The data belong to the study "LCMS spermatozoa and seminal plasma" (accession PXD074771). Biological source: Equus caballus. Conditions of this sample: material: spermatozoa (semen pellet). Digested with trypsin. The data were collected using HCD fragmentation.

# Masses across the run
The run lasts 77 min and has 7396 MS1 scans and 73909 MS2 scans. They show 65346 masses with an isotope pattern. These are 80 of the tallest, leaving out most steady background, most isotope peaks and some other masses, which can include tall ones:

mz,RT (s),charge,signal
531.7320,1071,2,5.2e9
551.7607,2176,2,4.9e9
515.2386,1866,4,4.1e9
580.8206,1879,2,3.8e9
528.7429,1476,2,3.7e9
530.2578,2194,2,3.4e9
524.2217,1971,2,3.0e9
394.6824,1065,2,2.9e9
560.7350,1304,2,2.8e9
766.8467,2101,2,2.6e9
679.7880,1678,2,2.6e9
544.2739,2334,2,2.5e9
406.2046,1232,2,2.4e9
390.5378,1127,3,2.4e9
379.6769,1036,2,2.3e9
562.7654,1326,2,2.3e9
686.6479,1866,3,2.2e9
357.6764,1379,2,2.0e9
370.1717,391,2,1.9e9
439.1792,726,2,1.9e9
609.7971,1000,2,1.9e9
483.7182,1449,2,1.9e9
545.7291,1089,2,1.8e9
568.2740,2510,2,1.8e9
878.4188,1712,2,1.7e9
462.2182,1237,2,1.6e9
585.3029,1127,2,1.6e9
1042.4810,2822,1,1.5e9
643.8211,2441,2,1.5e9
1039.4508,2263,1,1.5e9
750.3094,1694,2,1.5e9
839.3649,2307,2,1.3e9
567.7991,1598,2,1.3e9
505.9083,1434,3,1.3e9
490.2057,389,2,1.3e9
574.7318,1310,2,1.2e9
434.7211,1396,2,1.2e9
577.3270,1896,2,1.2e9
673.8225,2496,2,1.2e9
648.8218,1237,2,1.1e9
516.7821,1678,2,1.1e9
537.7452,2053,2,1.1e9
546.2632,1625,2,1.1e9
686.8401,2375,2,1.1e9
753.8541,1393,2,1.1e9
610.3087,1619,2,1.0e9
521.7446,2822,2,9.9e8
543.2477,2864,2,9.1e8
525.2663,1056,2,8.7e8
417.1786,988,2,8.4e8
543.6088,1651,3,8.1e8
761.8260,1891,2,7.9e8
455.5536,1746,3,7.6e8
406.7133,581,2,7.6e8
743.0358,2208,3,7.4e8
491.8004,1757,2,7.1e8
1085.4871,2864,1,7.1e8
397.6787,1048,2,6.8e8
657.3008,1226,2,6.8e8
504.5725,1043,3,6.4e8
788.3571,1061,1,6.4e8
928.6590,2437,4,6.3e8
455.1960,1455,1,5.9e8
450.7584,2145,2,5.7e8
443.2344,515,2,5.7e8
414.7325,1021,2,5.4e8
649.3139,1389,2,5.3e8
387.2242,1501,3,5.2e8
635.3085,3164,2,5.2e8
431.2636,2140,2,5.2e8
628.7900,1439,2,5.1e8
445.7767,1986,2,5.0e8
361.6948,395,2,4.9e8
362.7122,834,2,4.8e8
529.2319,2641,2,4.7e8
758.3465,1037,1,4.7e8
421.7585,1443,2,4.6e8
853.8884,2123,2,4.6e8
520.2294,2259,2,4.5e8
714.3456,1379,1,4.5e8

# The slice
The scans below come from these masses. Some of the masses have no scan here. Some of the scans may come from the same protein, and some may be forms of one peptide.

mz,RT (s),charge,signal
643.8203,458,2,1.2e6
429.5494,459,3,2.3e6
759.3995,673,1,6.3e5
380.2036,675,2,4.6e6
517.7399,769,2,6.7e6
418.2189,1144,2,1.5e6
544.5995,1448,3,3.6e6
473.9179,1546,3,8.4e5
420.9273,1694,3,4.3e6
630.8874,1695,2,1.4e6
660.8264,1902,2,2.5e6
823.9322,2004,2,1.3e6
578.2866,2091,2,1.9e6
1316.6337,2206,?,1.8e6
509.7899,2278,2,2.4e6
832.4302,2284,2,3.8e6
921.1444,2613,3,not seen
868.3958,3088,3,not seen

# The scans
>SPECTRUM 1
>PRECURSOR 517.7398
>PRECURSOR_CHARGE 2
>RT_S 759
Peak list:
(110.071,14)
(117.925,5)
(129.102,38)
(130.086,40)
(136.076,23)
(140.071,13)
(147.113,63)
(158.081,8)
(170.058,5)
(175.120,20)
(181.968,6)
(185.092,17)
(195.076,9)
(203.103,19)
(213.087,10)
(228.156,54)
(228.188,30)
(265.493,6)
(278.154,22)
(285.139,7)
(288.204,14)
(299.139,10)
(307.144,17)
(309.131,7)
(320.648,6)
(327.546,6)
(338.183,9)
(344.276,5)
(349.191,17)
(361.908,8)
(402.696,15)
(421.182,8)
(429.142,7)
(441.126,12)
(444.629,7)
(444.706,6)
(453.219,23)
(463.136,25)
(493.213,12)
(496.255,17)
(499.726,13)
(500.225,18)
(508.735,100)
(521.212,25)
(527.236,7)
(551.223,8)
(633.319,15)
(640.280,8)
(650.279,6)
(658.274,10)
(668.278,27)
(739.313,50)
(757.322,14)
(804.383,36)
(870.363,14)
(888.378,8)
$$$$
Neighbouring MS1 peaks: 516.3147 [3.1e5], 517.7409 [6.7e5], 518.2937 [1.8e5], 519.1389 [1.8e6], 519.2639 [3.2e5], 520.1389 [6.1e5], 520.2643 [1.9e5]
Ranking:
  ETGNHFAMK (confidence 0.99)
Marked peaks: 110.071 -> imm(H) | 129.102 -> y1-H2O | 130.086 -> y1-NH3 | 147.113 -> y1 | 203.103 -> a2 | 213.087 -> b2-H2O | 278.154 -> y2 | 309.131 -> int. GNH | 349.191 -> y3 | 402.696 -> y7++ | 444.706 -> y8-NH3++ | 453.219 -> y8++ | 496.255 -> y4 | 508.735 -> prec-H2O++ | 521.212 -> b5-H2O | 633.319 -> y5 | 668.278 -> b6-H2O | 739.313 -> b7-H2O | 757.322 -> b7 | 804.383 -> y7 | 870.363 -> b8-H2O | 888.378 -> b8

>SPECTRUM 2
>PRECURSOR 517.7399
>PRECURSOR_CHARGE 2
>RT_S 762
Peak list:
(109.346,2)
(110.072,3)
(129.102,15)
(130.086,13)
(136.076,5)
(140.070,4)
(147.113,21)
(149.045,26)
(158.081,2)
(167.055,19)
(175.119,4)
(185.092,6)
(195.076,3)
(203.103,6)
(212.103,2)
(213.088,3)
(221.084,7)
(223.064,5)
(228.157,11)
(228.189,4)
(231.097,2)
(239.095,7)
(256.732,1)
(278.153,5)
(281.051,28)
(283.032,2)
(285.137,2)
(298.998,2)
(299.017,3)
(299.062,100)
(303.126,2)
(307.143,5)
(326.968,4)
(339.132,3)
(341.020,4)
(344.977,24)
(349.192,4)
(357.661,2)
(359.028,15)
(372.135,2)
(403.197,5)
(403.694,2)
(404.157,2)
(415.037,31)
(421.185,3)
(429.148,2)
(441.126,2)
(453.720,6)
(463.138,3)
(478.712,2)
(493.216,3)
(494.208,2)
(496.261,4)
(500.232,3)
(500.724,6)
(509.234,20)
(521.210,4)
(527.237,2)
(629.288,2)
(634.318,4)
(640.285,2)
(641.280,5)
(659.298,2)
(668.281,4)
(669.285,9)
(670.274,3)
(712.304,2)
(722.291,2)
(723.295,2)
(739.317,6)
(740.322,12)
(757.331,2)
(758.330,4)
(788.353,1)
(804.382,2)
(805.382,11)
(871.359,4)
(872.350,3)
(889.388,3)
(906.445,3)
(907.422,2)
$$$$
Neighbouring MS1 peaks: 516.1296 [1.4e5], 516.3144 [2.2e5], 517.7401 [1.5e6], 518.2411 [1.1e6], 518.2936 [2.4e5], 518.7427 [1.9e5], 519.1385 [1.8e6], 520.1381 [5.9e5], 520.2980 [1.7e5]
Same precursor as scan 1 and at about the same time. Recurring here: that scan's b7, y1, y2, y3, y4 and y7.
Ranking:
  ETGNHFAMK (confidence 0.99)
Marked peaks: 110.072 -> imm(H) | 129.102 -> y1-H2O | 130.086 -> y1-NH3 | 147.113 -> y1 | 203.103 -> a2 | 213.088 -> b2-H2O | 231.097 -> b2 | 278.153 -> y2 | 349.192 -> y3 | 496.261 -> y4 | 521.210 -> b5-H2O | 668.281 -> b6-H2O | 739.317 -> b7-H2O | 757.331 -> b7 | 804.382 -> y7

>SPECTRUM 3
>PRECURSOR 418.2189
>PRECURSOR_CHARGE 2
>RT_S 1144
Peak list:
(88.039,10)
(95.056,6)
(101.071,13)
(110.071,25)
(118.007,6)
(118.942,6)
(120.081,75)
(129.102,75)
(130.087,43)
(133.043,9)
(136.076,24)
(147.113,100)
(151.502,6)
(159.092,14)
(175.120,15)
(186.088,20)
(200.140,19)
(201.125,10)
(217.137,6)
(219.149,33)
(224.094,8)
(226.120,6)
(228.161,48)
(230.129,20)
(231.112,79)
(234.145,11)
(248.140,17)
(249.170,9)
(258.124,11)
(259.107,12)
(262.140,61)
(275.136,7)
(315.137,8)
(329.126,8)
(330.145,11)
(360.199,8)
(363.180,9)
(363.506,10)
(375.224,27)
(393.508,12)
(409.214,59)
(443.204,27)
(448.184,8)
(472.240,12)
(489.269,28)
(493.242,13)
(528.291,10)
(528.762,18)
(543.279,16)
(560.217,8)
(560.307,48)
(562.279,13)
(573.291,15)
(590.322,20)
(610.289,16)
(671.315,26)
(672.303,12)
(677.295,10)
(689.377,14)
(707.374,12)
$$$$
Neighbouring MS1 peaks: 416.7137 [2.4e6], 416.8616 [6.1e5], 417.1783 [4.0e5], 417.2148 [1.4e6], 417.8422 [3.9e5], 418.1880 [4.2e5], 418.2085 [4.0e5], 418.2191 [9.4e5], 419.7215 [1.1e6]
Ranking:
  QFANLDK (confidence 0.99)
Marked peaks: 88.039 -> imm(D) | 101.071 -> a1 | 120.081 -> imm(F) | 129.102 -> y1-H2O | 130.087 -> y1-NH3 | 147.113 -> y1 | 186.088 -> int. AN | 248.140 -> a2 | 258.124 -> b2-H2O | 259.107 -> b2-NH3 | 262.140 -> y2 | 330.145 -> b3-NH3 | 375.224 -> y3 | 409.214 -> prec-H2O++ | 443.204 -> b4-H2O | 472.240 -> y4-NH3 | 489.269 -> y4 | 543.279 -> y5-NH3 | 560.307 -> y5 | 671.315 -> b6-H2O | 672.303 -> b6-NH3 | 707.374 -> y6

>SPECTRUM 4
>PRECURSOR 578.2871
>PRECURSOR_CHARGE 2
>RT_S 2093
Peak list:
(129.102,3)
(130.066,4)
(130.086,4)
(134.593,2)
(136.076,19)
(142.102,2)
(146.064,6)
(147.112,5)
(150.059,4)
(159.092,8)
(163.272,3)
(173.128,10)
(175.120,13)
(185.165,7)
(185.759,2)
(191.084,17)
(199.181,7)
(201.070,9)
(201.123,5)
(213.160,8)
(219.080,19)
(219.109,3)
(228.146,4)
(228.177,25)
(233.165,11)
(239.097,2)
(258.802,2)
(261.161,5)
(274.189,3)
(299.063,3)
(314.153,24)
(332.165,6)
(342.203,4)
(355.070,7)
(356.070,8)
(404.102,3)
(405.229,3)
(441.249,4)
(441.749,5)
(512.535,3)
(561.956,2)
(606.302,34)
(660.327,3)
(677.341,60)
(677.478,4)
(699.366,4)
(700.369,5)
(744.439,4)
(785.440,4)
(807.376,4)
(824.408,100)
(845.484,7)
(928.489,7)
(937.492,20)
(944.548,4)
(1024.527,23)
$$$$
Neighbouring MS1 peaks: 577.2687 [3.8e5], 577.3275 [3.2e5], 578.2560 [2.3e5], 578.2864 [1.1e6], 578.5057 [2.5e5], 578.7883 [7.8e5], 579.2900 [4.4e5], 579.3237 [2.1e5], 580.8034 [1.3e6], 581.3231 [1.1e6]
Ranking:
  MSIFASNMVR (confidence 0.99)
Marked peaks: 173.128 -> int. SI-CO | 175.120 -> y1 | 191.084 -> a2 | 201.070 -> b2-H2O | 201.123 -> int. SI | 219.080 -> b2 | 233.165 -> int. IF-CO | 261.161 -> int. IF | 274.189 -> y2 | 314.153 -> b3-H2O | 332.165 -> b3 | 405.229 -> y3 | 606.302 -> y5 | 677.341 -> y6 | 807.376 -> y7-NH3 | 824.408 -> y7 | 937.492 -> y8 | 1024.527 -> y9

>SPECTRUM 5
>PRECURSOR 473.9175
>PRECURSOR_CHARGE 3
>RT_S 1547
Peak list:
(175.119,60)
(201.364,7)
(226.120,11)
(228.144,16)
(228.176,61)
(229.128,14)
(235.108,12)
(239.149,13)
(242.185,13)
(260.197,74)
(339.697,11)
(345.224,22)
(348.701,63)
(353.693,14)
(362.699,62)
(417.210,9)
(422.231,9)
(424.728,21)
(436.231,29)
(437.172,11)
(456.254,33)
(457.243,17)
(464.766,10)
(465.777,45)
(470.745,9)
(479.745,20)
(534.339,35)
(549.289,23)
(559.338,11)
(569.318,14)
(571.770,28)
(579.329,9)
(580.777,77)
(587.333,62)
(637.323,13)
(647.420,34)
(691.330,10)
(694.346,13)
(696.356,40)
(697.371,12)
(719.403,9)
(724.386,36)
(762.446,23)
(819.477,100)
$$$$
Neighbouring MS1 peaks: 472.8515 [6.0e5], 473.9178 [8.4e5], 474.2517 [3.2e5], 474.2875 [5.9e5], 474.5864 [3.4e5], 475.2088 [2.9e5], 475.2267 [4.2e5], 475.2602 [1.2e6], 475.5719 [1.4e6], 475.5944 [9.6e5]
Ranking:
  VRFPSHFSSDLK (confidence 0.99)
Marked peaks: 235.108 -> int. FS | 239.149 -> b2-NH3 | 242.185 -> y2-H2O | 260.197 -> y2 | 353.693 -> b6-H2O++ | 362.699 -> b6++ | 417.210 -> y7++ | 436.231 -> b7++ | 470.745 -> b8-H2O++ | 479.745 -> b8++ | 549.289 -> y5 | 559.338 -> a5 | 569.318 -> b5-H2O | 571.770 -> b10-H2O++ | 580.777 -> b10++ | 587.333 -> b5 | 637.323 -> b11++ | 696.356 -> y6 | 724.386 -> b6

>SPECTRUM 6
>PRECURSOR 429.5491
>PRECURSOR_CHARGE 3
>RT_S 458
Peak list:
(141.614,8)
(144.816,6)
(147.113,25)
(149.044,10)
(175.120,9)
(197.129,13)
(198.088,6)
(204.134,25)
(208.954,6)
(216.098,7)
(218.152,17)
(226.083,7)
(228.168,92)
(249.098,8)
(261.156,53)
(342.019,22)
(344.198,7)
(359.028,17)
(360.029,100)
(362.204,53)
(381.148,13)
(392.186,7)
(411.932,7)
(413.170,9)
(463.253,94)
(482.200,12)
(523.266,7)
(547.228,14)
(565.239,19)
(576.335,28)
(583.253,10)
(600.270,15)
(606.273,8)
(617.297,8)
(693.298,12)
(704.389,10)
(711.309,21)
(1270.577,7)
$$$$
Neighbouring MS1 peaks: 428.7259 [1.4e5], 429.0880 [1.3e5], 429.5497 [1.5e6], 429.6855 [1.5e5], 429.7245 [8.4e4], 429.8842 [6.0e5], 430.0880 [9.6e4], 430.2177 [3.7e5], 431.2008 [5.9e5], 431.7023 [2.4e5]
Ranking:
  NEHTTQITTGGK (confidence 0.99)
Marked peaks: 147.113 -> y1 | 204.134 -> y2 | 216.098 -> a2 | 226.083 -> b2-H2O | 261.156 -> y3 | 344.198 -> y4-H2O | 362.204 -> y4 | 381.148 -> b3 | 463.253 -> y5 | 482.200 -> b4 | 565.239 -> b5-H2O | 576.335 -> y6 | 583.253 -> b5 | 693.298 -> b6-H2O | 704.389 -> y7 | 711.309 -> b6

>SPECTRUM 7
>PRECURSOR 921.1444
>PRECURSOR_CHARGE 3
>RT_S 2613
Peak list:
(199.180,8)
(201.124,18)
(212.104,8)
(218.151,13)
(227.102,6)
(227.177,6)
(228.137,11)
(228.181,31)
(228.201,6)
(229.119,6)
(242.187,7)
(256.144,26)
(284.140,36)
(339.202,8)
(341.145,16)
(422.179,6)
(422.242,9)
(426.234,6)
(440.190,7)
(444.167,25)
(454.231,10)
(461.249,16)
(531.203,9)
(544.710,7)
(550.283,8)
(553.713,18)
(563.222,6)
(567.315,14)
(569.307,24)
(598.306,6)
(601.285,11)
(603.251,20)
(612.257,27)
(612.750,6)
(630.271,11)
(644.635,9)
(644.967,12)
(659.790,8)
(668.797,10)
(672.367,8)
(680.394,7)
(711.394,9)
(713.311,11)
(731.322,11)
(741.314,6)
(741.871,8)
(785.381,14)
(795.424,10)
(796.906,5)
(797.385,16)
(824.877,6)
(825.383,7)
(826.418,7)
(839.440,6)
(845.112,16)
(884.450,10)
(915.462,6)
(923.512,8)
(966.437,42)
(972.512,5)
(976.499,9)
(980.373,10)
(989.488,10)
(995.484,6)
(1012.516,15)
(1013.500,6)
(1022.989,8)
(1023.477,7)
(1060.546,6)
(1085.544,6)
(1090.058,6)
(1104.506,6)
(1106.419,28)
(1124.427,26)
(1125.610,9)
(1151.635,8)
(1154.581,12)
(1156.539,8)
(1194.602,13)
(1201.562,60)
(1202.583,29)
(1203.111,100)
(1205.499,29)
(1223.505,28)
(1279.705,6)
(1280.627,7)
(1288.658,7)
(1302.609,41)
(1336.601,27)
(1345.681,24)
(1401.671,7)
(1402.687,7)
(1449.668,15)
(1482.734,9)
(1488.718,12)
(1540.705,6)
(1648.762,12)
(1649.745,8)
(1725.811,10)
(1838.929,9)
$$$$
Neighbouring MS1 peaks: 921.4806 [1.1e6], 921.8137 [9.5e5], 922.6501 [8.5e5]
Ranking:
  DLKPENLLIDQHGYIQVTDFGFAK (confidence 0.99)
Marked peaks: 201.124 -> a2 | 218.151 -> y2 | 229.119 -> b2 | 339.202 -> b3-H2O | 341.145 -> int. PEN | 422.242 -> y4 | 454.231 -> int. PENL | 567.315 -> b10-H2O++ | 569.307 -> y5 | 680.394 -> int. PENLLI | 741.871 -> y13++ | 785.381 -> y7 | 796.906 -> y14-H2O++ | 797.385 -> y14-NH3++ | 845.112 -> y22+++ | 884.450 -> y8 | 915.462 -> prec-NH3+++ | 923.512 -> b8 | 976.499 -> y17++ | 995.484 -> y9-NH3 | 1012.516 -> y9 | 1090.058 -> y19++ | 1125.610 -> y10 | 1151.635 -> b10 | 1154.581 -> y20++ | 1194.602 -> y21-NH3++ | 1203.111 -> y21++ | 1279.705 -> b11 | 1288.658 -> y11 | 1345.681 -> y12 | 1482.734 -> y13 | 1725.811 -> y15 | 1838.929 -> y16

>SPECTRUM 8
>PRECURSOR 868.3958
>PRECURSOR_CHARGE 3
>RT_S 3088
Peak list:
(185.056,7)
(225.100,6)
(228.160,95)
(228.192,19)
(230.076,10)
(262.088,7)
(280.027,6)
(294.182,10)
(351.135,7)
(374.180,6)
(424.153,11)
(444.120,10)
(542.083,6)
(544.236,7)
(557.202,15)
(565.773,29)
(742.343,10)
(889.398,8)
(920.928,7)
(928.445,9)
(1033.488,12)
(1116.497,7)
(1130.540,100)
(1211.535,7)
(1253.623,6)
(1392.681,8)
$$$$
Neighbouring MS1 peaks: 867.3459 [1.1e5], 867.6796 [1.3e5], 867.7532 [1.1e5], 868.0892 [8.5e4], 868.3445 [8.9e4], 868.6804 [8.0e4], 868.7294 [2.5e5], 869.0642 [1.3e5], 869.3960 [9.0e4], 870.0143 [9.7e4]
Ranking:
  DNSNLYMIMEYVPGGEMFSHLR (confidence 0.60)
Marked peaks: 230.076 -> b2 | 424.153 -> int. MEY | 544.236 -> b5 | 565.773 -> y10++ | 1033.488 -> y9 | 1130.540 -> y10 | 1392.681 -> y12

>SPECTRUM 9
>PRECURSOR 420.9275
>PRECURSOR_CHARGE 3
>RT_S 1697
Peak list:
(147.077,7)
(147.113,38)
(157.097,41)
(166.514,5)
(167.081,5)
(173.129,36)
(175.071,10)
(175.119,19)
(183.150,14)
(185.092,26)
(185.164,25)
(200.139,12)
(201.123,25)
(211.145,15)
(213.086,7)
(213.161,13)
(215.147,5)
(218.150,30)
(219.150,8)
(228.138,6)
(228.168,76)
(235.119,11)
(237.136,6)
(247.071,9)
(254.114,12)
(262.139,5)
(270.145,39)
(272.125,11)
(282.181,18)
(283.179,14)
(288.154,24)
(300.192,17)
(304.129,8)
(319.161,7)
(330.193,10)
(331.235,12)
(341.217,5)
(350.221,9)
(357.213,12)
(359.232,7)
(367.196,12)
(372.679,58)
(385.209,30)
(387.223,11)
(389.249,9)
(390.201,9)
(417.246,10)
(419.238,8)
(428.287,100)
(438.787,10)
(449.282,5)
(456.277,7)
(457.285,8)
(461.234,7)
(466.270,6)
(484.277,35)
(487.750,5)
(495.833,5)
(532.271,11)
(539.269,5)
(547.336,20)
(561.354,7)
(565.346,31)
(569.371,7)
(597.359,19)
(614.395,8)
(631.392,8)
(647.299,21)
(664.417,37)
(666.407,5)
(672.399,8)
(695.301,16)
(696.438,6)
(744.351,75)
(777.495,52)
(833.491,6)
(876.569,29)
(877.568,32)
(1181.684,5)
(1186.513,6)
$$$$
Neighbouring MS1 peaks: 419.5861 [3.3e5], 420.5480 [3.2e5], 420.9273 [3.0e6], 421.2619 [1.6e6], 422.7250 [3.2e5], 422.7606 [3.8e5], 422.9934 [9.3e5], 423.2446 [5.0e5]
Ranking:
  PSSLVIVHPLAK (confidence 0.90)
Marked peaks: 147.077 -> int. SS-CO | 147.113 -> y1 | 157.097 -> a2 | 167.081 -> b2-H2O | 175.071 -> int. SS | 183.150 -> int. PL-CO | 185.092 -> b2 | 185.164 -> int. LV-CO | 200.139 -> y2-H2O | 201.123 -> y2-NH3 | 211.145 -> int. PL | 213.161 -> int. LV | 218.150 -> y2 | 235.119 -> int. HP | 237.136 -> int. VH | 254.114 -> b3-H2O | 270.145 -> int. SSL-H2O | 272.125 -> b3 | 282.181 -> int. PLA | 283.179 -> y5++ | 288.154 -> int. SSL | 300.192 -> int. SLV | 331.235 -> y3 | 350.221 -> int. IVH | 357.213 -> a4 | 367.196 -> b4-H2O | 385.209 -> b4 | 387.223 -> int. SSLV | 389.249 -> y7++ | 417.246 -> b8++ | 419.238 -> int. HPLA | 428.287 -> y4 | 438.787 -> y8++ | 466.270 -> b5-H2O | 484.277 -> b5 | 565.346 -> y5 | 597.359 -> b6 | 664.417 -> y6 | 696.438 -> b7 | 777.495 -> y7 | 833.491 -> b8 | 876.569 -> y8 | 877.568 -> y8 13C

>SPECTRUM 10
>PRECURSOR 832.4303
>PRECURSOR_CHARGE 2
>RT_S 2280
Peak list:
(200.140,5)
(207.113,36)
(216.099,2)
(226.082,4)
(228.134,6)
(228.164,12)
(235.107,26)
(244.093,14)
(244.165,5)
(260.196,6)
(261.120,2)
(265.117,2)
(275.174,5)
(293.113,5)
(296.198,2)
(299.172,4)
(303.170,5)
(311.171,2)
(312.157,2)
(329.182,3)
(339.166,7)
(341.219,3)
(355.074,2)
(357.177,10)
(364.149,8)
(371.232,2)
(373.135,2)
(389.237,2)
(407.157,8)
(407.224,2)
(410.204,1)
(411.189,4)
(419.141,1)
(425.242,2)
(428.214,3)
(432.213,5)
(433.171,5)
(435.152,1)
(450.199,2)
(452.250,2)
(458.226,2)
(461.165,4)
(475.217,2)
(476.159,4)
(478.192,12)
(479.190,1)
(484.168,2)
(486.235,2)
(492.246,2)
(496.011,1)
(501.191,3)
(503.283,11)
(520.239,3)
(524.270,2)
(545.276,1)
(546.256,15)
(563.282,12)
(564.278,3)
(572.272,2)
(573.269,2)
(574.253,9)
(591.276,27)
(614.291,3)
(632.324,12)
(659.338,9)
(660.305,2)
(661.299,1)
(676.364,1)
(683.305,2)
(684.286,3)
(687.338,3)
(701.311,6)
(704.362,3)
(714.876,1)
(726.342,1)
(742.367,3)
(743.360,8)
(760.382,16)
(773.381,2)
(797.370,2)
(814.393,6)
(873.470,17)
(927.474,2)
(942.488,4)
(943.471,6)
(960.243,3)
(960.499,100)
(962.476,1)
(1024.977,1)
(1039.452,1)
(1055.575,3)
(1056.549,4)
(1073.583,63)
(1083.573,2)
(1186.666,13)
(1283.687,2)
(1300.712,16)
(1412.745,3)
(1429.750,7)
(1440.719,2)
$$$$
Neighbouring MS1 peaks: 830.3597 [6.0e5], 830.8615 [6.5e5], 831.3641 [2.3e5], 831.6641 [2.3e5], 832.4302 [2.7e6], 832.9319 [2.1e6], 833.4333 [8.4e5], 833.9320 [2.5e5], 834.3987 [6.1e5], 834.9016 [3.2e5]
Ranking:
  AYENLISLQENELK (confidence 0.99)
Marked peaks: 200.140 -> int. NL-CO | 207.113 -> a2 | 216.099 -> int. EN-CO | 226.082 -> int. EN-H2O | 228.134 -> int. NL | 235.107 -> b2 | 244.093 -> int. EN | 260.196 -> y2 | 265.117 -> int. YE-CO | 293.113 -> int. YE | 311.171 -> int. SLQ-H2O | 329.182 -> int. SLQ | 339.166 -> int. ENL-H2O | 341.219 -> int. NLI | 357.177 -> int. ENL | 364.149 -> b3 | 371.232 -> y3-H2O | 373.135 -> int. ENE | 389.237 -> y3 | 407.157 -> int. YEN | 450.199 -> a4 | 458.226 -> int. SLQE | 461.165 -> b4-NH3 | 478.192 -> b4 | 501.191 -> int. QENE | 503.283 -> y4 | 520.239 -> int. YENL | 563.282 -> a5 | 573.269 -> b5-H2O | 574.253 -> b5-NH3 | 591.276 -> b5 | 632.324 -> y5 | 676.364 -> a6 | 687.338 -> b6-NH3 | 704.362 -> b6 | 742.367 -> y6-H2O | 743.360 -> y6-NH3 | 760.382 -> y6 | 773.381 -> b7-H2O | 873.470 -> y7 | 942.488 -> y8-H2O | 943.471 -> y8-NH3 | 960.499 -> y8 | 1055.575 -> y9-H2O | 1056.549 -> y9-NH3 | 1073.583 -> y9 | 1186.666 -> y10 | 1283.687 -> y11-NH3 | 1300.712 -> y11 | 1429.750 -> y12

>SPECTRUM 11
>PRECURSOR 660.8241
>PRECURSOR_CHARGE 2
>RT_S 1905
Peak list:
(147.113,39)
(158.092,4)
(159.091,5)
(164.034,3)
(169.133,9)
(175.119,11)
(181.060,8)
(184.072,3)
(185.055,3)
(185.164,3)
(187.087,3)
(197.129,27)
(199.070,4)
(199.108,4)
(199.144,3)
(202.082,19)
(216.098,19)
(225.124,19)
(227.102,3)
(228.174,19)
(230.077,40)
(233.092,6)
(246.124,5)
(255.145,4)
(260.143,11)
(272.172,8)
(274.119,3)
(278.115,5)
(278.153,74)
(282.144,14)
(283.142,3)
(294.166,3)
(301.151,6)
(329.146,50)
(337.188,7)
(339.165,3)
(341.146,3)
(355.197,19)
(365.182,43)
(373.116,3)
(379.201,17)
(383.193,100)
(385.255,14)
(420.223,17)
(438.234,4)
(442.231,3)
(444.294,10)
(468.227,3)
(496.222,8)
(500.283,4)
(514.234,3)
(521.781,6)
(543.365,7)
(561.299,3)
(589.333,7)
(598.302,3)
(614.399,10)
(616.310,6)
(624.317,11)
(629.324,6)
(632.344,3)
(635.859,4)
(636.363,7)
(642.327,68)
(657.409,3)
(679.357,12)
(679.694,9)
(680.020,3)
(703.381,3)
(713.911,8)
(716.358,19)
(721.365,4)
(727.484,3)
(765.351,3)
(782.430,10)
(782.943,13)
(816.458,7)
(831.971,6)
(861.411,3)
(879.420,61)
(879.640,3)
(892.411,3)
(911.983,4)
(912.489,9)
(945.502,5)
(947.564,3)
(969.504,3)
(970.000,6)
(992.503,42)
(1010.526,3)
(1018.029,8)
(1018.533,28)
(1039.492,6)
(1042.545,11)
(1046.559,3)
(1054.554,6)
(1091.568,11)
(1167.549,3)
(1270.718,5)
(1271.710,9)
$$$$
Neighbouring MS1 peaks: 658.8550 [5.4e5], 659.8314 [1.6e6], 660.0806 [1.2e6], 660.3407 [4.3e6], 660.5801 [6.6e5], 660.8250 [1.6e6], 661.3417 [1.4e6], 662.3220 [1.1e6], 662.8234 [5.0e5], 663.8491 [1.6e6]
Ranking:
  NN[+0.9840]VIYSEDLPR (confidence 0.70)
  N[+0.9840]NVIYSEDLPR (confidence 0.25)
Marked peaks for the first candidate: 158.092 -> y1-NH3 | 175.119 -> y1 | 202.082 -> a2 | 230.077 -> b2 | 255.145 -> y2-NH3 | 272.172 -> y2 | 301.151 -> a3 | 329.146 -> b3 | 385.255 -> y3 | 442.231 -> b4 | 500.283 -> y4 | 629.324 -> y5 | 716.358 -> y6 | 861.411 -> y7-H2O | 879.420 -> y7 | 992.503 -> y8 | 1091.568 -> y9

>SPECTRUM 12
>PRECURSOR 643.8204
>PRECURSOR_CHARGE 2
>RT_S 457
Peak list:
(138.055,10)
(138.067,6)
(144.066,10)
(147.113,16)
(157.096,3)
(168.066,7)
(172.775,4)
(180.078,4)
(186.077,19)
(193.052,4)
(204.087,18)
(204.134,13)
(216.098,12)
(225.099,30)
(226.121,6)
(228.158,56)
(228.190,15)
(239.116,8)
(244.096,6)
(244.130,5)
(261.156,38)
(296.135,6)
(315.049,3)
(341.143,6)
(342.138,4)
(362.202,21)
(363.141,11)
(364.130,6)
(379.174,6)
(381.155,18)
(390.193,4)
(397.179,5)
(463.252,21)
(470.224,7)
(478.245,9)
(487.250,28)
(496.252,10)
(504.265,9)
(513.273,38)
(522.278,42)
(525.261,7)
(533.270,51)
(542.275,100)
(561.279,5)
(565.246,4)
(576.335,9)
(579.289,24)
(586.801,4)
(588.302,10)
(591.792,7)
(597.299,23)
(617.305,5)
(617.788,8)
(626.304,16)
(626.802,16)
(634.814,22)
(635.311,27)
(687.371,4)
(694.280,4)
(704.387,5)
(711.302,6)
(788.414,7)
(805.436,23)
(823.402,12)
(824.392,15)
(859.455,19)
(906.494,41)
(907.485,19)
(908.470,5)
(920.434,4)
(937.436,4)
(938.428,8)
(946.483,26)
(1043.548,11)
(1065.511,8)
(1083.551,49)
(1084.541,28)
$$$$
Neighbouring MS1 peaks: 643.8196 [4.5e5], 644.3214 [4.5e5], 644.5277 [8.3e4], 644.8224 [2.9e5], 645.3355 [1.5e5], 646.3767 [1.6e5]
Same neutral mass as scan 6, in a different charge state and at about the same time. The peaks in common include scan 6's b6, y1, y2, y3, y4, y5, y6 and y7.
Ranking:
  NEHTTQITTGGK (confidence 0.99)
Marked peaks: 147.113 -> y1 | 204.134 -> y2 | 216.098 -> a2 | 244.096 -> b2 | 244.130 -> y3-NH3 | 261.156 -> y3 | 362.202 -> y4 | 363.141 -> b3-H2O | 364.130 -> b3-NH3 | 381.155 -> b3 | 463.252 -> y5 | 513.273 -> y10-H2O++ | 522.278 -> y10++ | 565.246 -> b5-H2O | 576.335 -> y6 | 586.801 -> y11++ | 634.814 -> prec-H2O++ | 635.311 -> prec-NH3++ | 687.371 -> y7-NH3 | 694.280 -> b6-NH3 | 704.387 -> y7 | 711.302 -> b6 | 788.414 -> y8-NH3 | 805.436 -> y8 | 824.392 -> b7 | 906.494 -> y9 | 1043.548 -> y10 | 1065.511 -> b10-H2O

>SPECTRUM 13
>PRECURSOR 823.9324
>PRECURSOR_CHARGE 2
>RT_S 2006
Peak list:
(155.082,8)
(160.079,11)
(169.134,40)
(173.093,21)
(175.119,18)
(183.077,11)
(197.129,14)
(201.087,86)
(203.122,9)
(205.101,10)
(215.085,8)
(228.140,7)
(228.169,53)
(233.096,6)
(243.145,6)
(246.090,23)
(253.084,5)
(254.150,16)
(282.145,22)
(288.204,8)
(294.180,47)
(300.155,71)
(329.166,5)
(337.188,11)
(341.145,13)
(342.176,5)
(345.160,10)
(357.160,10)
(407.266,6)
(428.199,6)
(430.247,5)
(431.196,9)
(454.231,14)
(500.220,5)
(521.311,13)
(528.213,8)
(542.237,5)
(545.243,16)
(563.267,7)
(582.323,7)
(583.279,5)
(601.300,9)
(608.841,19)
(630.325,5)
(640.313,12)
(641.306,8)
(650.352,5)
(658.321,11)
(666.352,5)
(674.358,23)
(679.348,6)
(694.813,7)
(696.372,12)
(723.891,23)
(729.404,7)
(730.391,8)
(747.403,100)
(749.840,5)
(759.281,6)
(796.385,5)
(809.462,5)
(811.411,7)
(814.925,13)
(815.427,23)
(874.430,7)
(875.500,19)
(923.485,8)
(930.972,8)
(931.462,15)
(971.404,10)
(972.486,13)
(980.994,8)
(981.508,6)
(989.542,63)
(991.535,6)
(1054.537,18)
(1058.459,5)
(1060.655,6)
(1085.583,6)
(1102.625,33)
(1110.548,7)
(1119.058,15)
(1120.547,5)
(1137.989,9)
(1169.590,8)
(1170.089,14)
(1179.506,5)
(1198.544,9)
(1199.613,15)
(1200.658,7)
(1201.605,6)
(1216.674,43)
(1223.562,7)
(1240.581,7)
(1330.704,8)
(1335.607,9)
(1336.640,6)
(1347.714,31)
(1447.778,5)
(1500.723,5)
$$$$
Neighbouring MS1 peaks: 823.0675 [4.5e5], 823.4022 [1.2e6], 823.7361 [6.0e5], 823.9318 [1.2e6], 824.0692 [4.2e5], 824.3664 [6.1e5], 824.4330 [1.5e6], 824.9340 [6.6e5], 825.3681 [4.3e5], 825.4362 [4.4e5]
Ranking:
  EAVMNINKPENLFK (confidence 0.99)
Marked peaks: 173.093 -> a2 | 183.077 -> b2-H2O | 201.087 -> b2 | 243.145 -> int. NK | 246.090 -> int. MN | 282.145 -> b3-H2O | 294.180 -> y2 | 300.155 -> b3 | 341.145 -> int. PEN | 342.176 -> int. NIN | 345.160 -> int. VMN | 407.266 -> y3 | 431.196 -> b4 | 454.231 -> int. PENL | 521.311 -> y4 | 528.213 -> b5-NH3 | 545.243 -> b5 | 601.300 -> int. PENLF | 608.841 -> y10++ | 630.325 -> a6 | 640.313 -> b6-H2O | 650.352 -> y5 | 658.321 -> b6 | 674.358 -> y11++ | 723.891 -> y12++ | 747.403 -> y6 | 814.925 -> prec-H2O++ | 815.427 -> prec-NH3++ | 875.500 -> y7 | 989.542 -> y8 | 1102.625 -> y9 | 1216.674 -> y10 | 1223.562 -> b11-NH3 | 1347.714 -> y11

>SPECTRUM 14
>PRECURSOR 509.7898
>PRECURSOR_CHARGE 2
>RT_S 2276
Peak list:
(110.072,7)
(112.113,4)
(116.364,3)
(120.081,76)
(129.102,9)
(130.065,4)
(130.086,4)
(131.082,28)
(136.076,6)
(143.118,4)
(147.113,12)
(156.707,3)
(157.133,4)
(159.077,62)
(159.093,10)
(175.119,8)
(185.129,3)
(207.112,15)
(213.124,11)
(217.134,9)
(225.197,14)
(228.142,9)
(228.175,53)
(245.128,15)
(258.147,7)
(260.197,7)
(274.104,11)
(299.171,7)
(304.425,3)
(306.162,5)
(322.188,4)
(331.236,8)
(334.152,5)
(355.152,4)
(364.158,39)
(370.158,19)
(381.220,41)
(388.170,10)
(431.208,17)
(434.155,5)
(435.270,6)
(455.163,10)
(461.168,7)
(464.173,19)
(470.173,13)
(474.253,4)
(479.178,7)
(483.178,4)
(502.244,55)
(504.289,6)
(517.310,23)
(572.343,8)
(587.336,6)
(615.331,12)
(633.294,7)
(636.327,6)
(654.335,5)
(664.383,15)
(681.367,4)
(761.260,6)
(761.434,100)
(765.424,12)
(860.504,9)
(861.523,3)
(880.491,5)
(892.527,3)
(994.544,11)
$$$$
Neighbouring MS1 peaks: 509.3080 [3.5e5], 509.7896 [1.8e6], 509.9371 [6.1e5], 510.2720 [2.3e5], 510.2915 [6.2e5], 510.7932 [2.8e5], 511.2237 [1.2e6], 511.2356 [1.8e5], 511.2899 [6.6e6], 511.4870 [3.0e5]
Ranking:
  SAVPFWAIK (confidence 0.99)
Marked peaks: 120.081 -> imm(F) | 129.102 -> y1-H2O | 130.086 -> y1-NH3 | 131.082 -> a2 | 147.113 -> y1 | 157.133 -> int. AI-CO | 159.077 -> b2 | 159.093 -> imm(W) | 185.129 -> int. AI | 217.134 -> int. PF-CO | 245.128 -> int. PF | 258.147 -> b3 | 260.197 -> y2 | 331.236 -> y3 | 381.220 -> y6++ | 431.208 -> int. PFW | 502.244 -> int. PFWA | 517.310 -> y4 | 615.331 -> int. PFWAI | 664.383 -> y5 | 761.434 -> y6 | 860.504 -> y7

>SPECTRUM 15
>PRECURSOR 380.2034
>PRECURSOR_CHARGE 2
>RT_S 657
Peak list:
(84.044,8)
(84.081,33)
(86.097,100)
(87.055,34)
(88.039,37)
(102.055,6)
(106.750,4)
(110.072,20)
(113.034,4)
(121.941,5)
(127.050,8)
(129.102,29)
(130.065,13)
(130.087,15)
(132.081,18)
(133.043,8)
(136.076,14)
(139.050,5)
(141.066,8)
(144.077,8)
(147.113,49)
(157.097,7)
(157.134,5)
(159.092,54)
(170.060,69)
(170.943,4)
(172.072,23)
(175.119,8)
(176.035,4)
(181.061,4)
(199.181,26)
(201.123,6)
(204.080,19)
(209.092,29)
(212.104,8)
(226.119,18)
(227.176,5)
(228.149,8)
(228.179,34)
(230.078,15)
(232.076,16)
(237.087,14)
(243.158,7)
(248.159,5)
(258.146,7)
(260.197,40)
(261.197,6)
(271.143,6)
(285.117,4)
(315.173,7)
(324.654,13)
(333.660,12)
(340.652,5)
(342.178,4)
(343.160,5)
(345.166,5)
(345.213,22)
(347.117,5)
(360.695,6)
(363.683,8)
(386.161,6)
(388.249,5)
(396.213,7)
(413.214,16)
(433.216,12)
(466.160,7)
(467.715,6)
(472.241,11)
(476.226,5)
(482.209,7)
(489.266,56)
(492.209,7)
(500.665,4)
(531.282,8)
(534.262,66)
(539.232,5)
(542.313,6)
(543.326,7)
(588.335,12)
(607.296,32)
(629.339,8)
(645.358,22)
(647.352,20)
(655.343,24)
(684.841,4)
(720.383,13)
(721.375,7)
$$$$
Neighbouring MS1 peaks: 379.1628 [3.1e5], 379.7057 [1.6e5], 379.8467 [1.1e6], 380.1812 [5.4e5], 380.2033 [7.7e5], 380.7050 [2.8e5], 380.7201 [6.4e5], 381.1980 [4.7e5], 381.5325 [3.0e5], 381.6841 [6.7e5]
Ranking:
  NGVNDIK (confidence 0.95)
Marked peaks: 84.081 -> imm(K-NH3) | 86.097 -> imm(L/I) | 87.055 -> a1 | 88.039 -> imm(D) | 129.102 -> y1-H2O | 130.087 -> y1-NH3 | 144.077 -> a2 | 147.113 -> y1 | 172.072 -> b2 | 260.197 -> y2 | 271.143 -> b3 | 343.160 -> int. NDI | 472.241 -> y4-NH3 | 489.266 -> y4 | 588.335 -> y5 | 645.358 -> y6

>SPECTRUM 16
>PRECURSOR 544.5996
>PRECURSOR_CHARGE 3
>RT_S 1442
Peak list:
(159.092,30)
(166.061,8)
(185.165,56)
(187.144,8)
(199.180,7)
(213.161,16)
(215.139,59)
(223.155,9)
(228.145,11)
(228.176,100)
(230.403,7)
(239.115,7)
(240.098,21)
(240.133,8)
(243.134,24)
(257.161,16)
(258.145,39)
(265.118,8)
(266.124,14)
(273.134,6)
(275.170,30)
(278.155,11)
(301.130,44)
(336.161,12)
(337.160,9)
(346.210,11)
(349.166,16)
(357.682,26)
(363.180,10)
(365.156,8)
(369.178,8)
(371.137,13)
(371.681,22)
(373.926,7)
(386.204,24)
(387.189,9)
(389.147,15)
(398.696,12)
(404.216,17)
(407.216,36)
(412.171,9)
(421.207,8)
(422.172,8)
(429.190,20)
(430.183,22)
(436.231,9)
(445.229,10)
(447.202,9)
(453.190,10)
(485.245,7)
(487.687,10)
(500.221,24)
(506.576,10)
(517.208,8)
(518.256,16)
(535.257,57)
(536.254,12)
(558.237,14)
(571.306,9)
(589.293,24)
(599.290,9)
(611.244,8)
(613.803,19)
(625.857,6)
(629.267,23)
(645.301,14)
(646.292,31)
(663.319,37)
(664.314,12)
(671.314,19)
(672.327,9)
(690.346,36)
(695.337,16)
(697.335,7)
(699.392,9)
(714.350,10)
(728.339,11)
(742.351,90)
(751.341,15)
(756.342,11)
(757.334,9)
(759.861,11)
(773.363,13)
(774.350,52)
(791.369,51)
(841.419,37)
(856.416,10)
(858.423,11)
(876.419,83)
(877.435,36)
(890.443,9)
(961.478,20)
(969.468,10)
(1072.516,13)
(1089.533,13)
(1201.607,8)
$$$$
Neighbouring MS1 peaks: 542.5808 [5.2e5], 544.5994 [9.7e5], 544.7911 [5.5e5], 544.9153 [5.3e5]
Ranking:
  LEYHQAVQQMEQK (confidence 0.99)
Marked peaks: 215.139 -> a2 | 243.134 -> b2 | 257.161 -> y2-H2O | 258.145 -> y2-NH3 | 266.124 -> int. HQ | 273.134 -> int. YH-CO | 275.170 -> y2 | 301.130 -> int. YH | 336.161 -> b5++ | 337.160 -> int. HQA | 371.137 -> int. QME-H2O | 371.681 -> b6++ | 386.204 -> y3-H2O | 387.189 -> y3-NH3 | 389.147 -> int. QME | 404.216 -> y3 | 421.207 -> b7++ | 429.190 -> int. YHQ | 436.231 -> int. HQAV | 485.245 -> b8++ | 517.208 -> int. QQME | 535.257 -> y4 | 613.803 -> y10++ | 645.301 -> y5-H2O | 646.292 -> y5-NH3 | 663.319 -> y5 | 671.314 -> b5 | 695.337 -> y11++ | 742.351 -> b6 | 751.341 -> y12-NH3++ | 759.861 -> y12++ | 773.363 -> y6-H2O | 774.350 -> y6-NH3 | 791.369 -> y6 | 841.419 -> b7 | 890.443 -> y7 | 961.478 -> y8 | 969.468 -> b8 | 1072.516 -> y9-NH3 | 1089.533 -> y9

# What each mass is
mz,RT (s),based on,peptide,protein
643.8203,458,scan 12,NEHTTQITTGGK,PROS1
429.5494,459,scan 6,NEHTTQITTGGK,PROS1
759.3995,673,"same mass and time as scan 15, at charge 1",NGVNDIK,PRKACA
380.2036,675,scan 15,NGVNDIK,PRKACA
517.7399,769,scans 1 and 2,ETGNHFAMK,PRKACA
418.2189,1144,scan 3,QFANLDK,PROS1
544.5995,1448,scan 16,LEYHQAVQQMEQK,NUCB2
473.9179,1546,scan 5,VRFPSHFSSDLK,PRKACA
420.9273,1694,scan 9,PSSLVIVHPLAK,-
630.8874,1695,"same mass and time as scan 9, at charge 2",PSSLVIVHPLAK,-
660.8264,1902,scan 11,NN[+0.9840]VIYSEDLPR (site uncertain),PROS1
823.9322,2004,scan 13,EAVMNINKPENLFK,PROS1
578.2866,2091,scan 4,MSIFASNMVR,CTSF
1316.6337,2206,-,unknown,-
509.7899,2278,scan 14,SAVPFWAIK,CTSF
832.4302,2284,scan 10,AYENLISLQENELK,NUCB2
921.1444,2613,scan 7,DLKPENLLIDQHGYIQVTDFGFAK,PRKACA
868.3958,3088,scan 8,DNSNLYMIMEYVPGGEMFSHLR (uncertain),"PRKACA, if the peptide is right"

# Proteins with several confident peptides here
- Scans 1, 2, 5, 7 and 15: 4 peptides of cAMP-dependent protein kinase catalytic subunit alpha (PRKACA, A0A3Q2IEW5). These scans cover residues 65-73, 167-190, 256-267 and 287-293 of its 366 residues. Scan 8 may belong here too.
- Scans 3, 6, 11, 12 and 13: 4 peptides of Vitamin K-dependent protein S (PROS1, A0A3Q2HAN3). These scans cover residues 602-613, 639-652 and 828-845 of its 912 residues.
- Scans 4 and 14: 2 peptides of Cathepsin F (CTSF, A0A9L0THH0). These scans cover residues 182-191 and 416-424 of its 543 residues.
- Scans 10 and 16: 2 peptides of Nucleobindin 2 (NUCB2, A0A9L0TMZ6). These scans cover residues 349-362 and 387-399 of its 509 residues.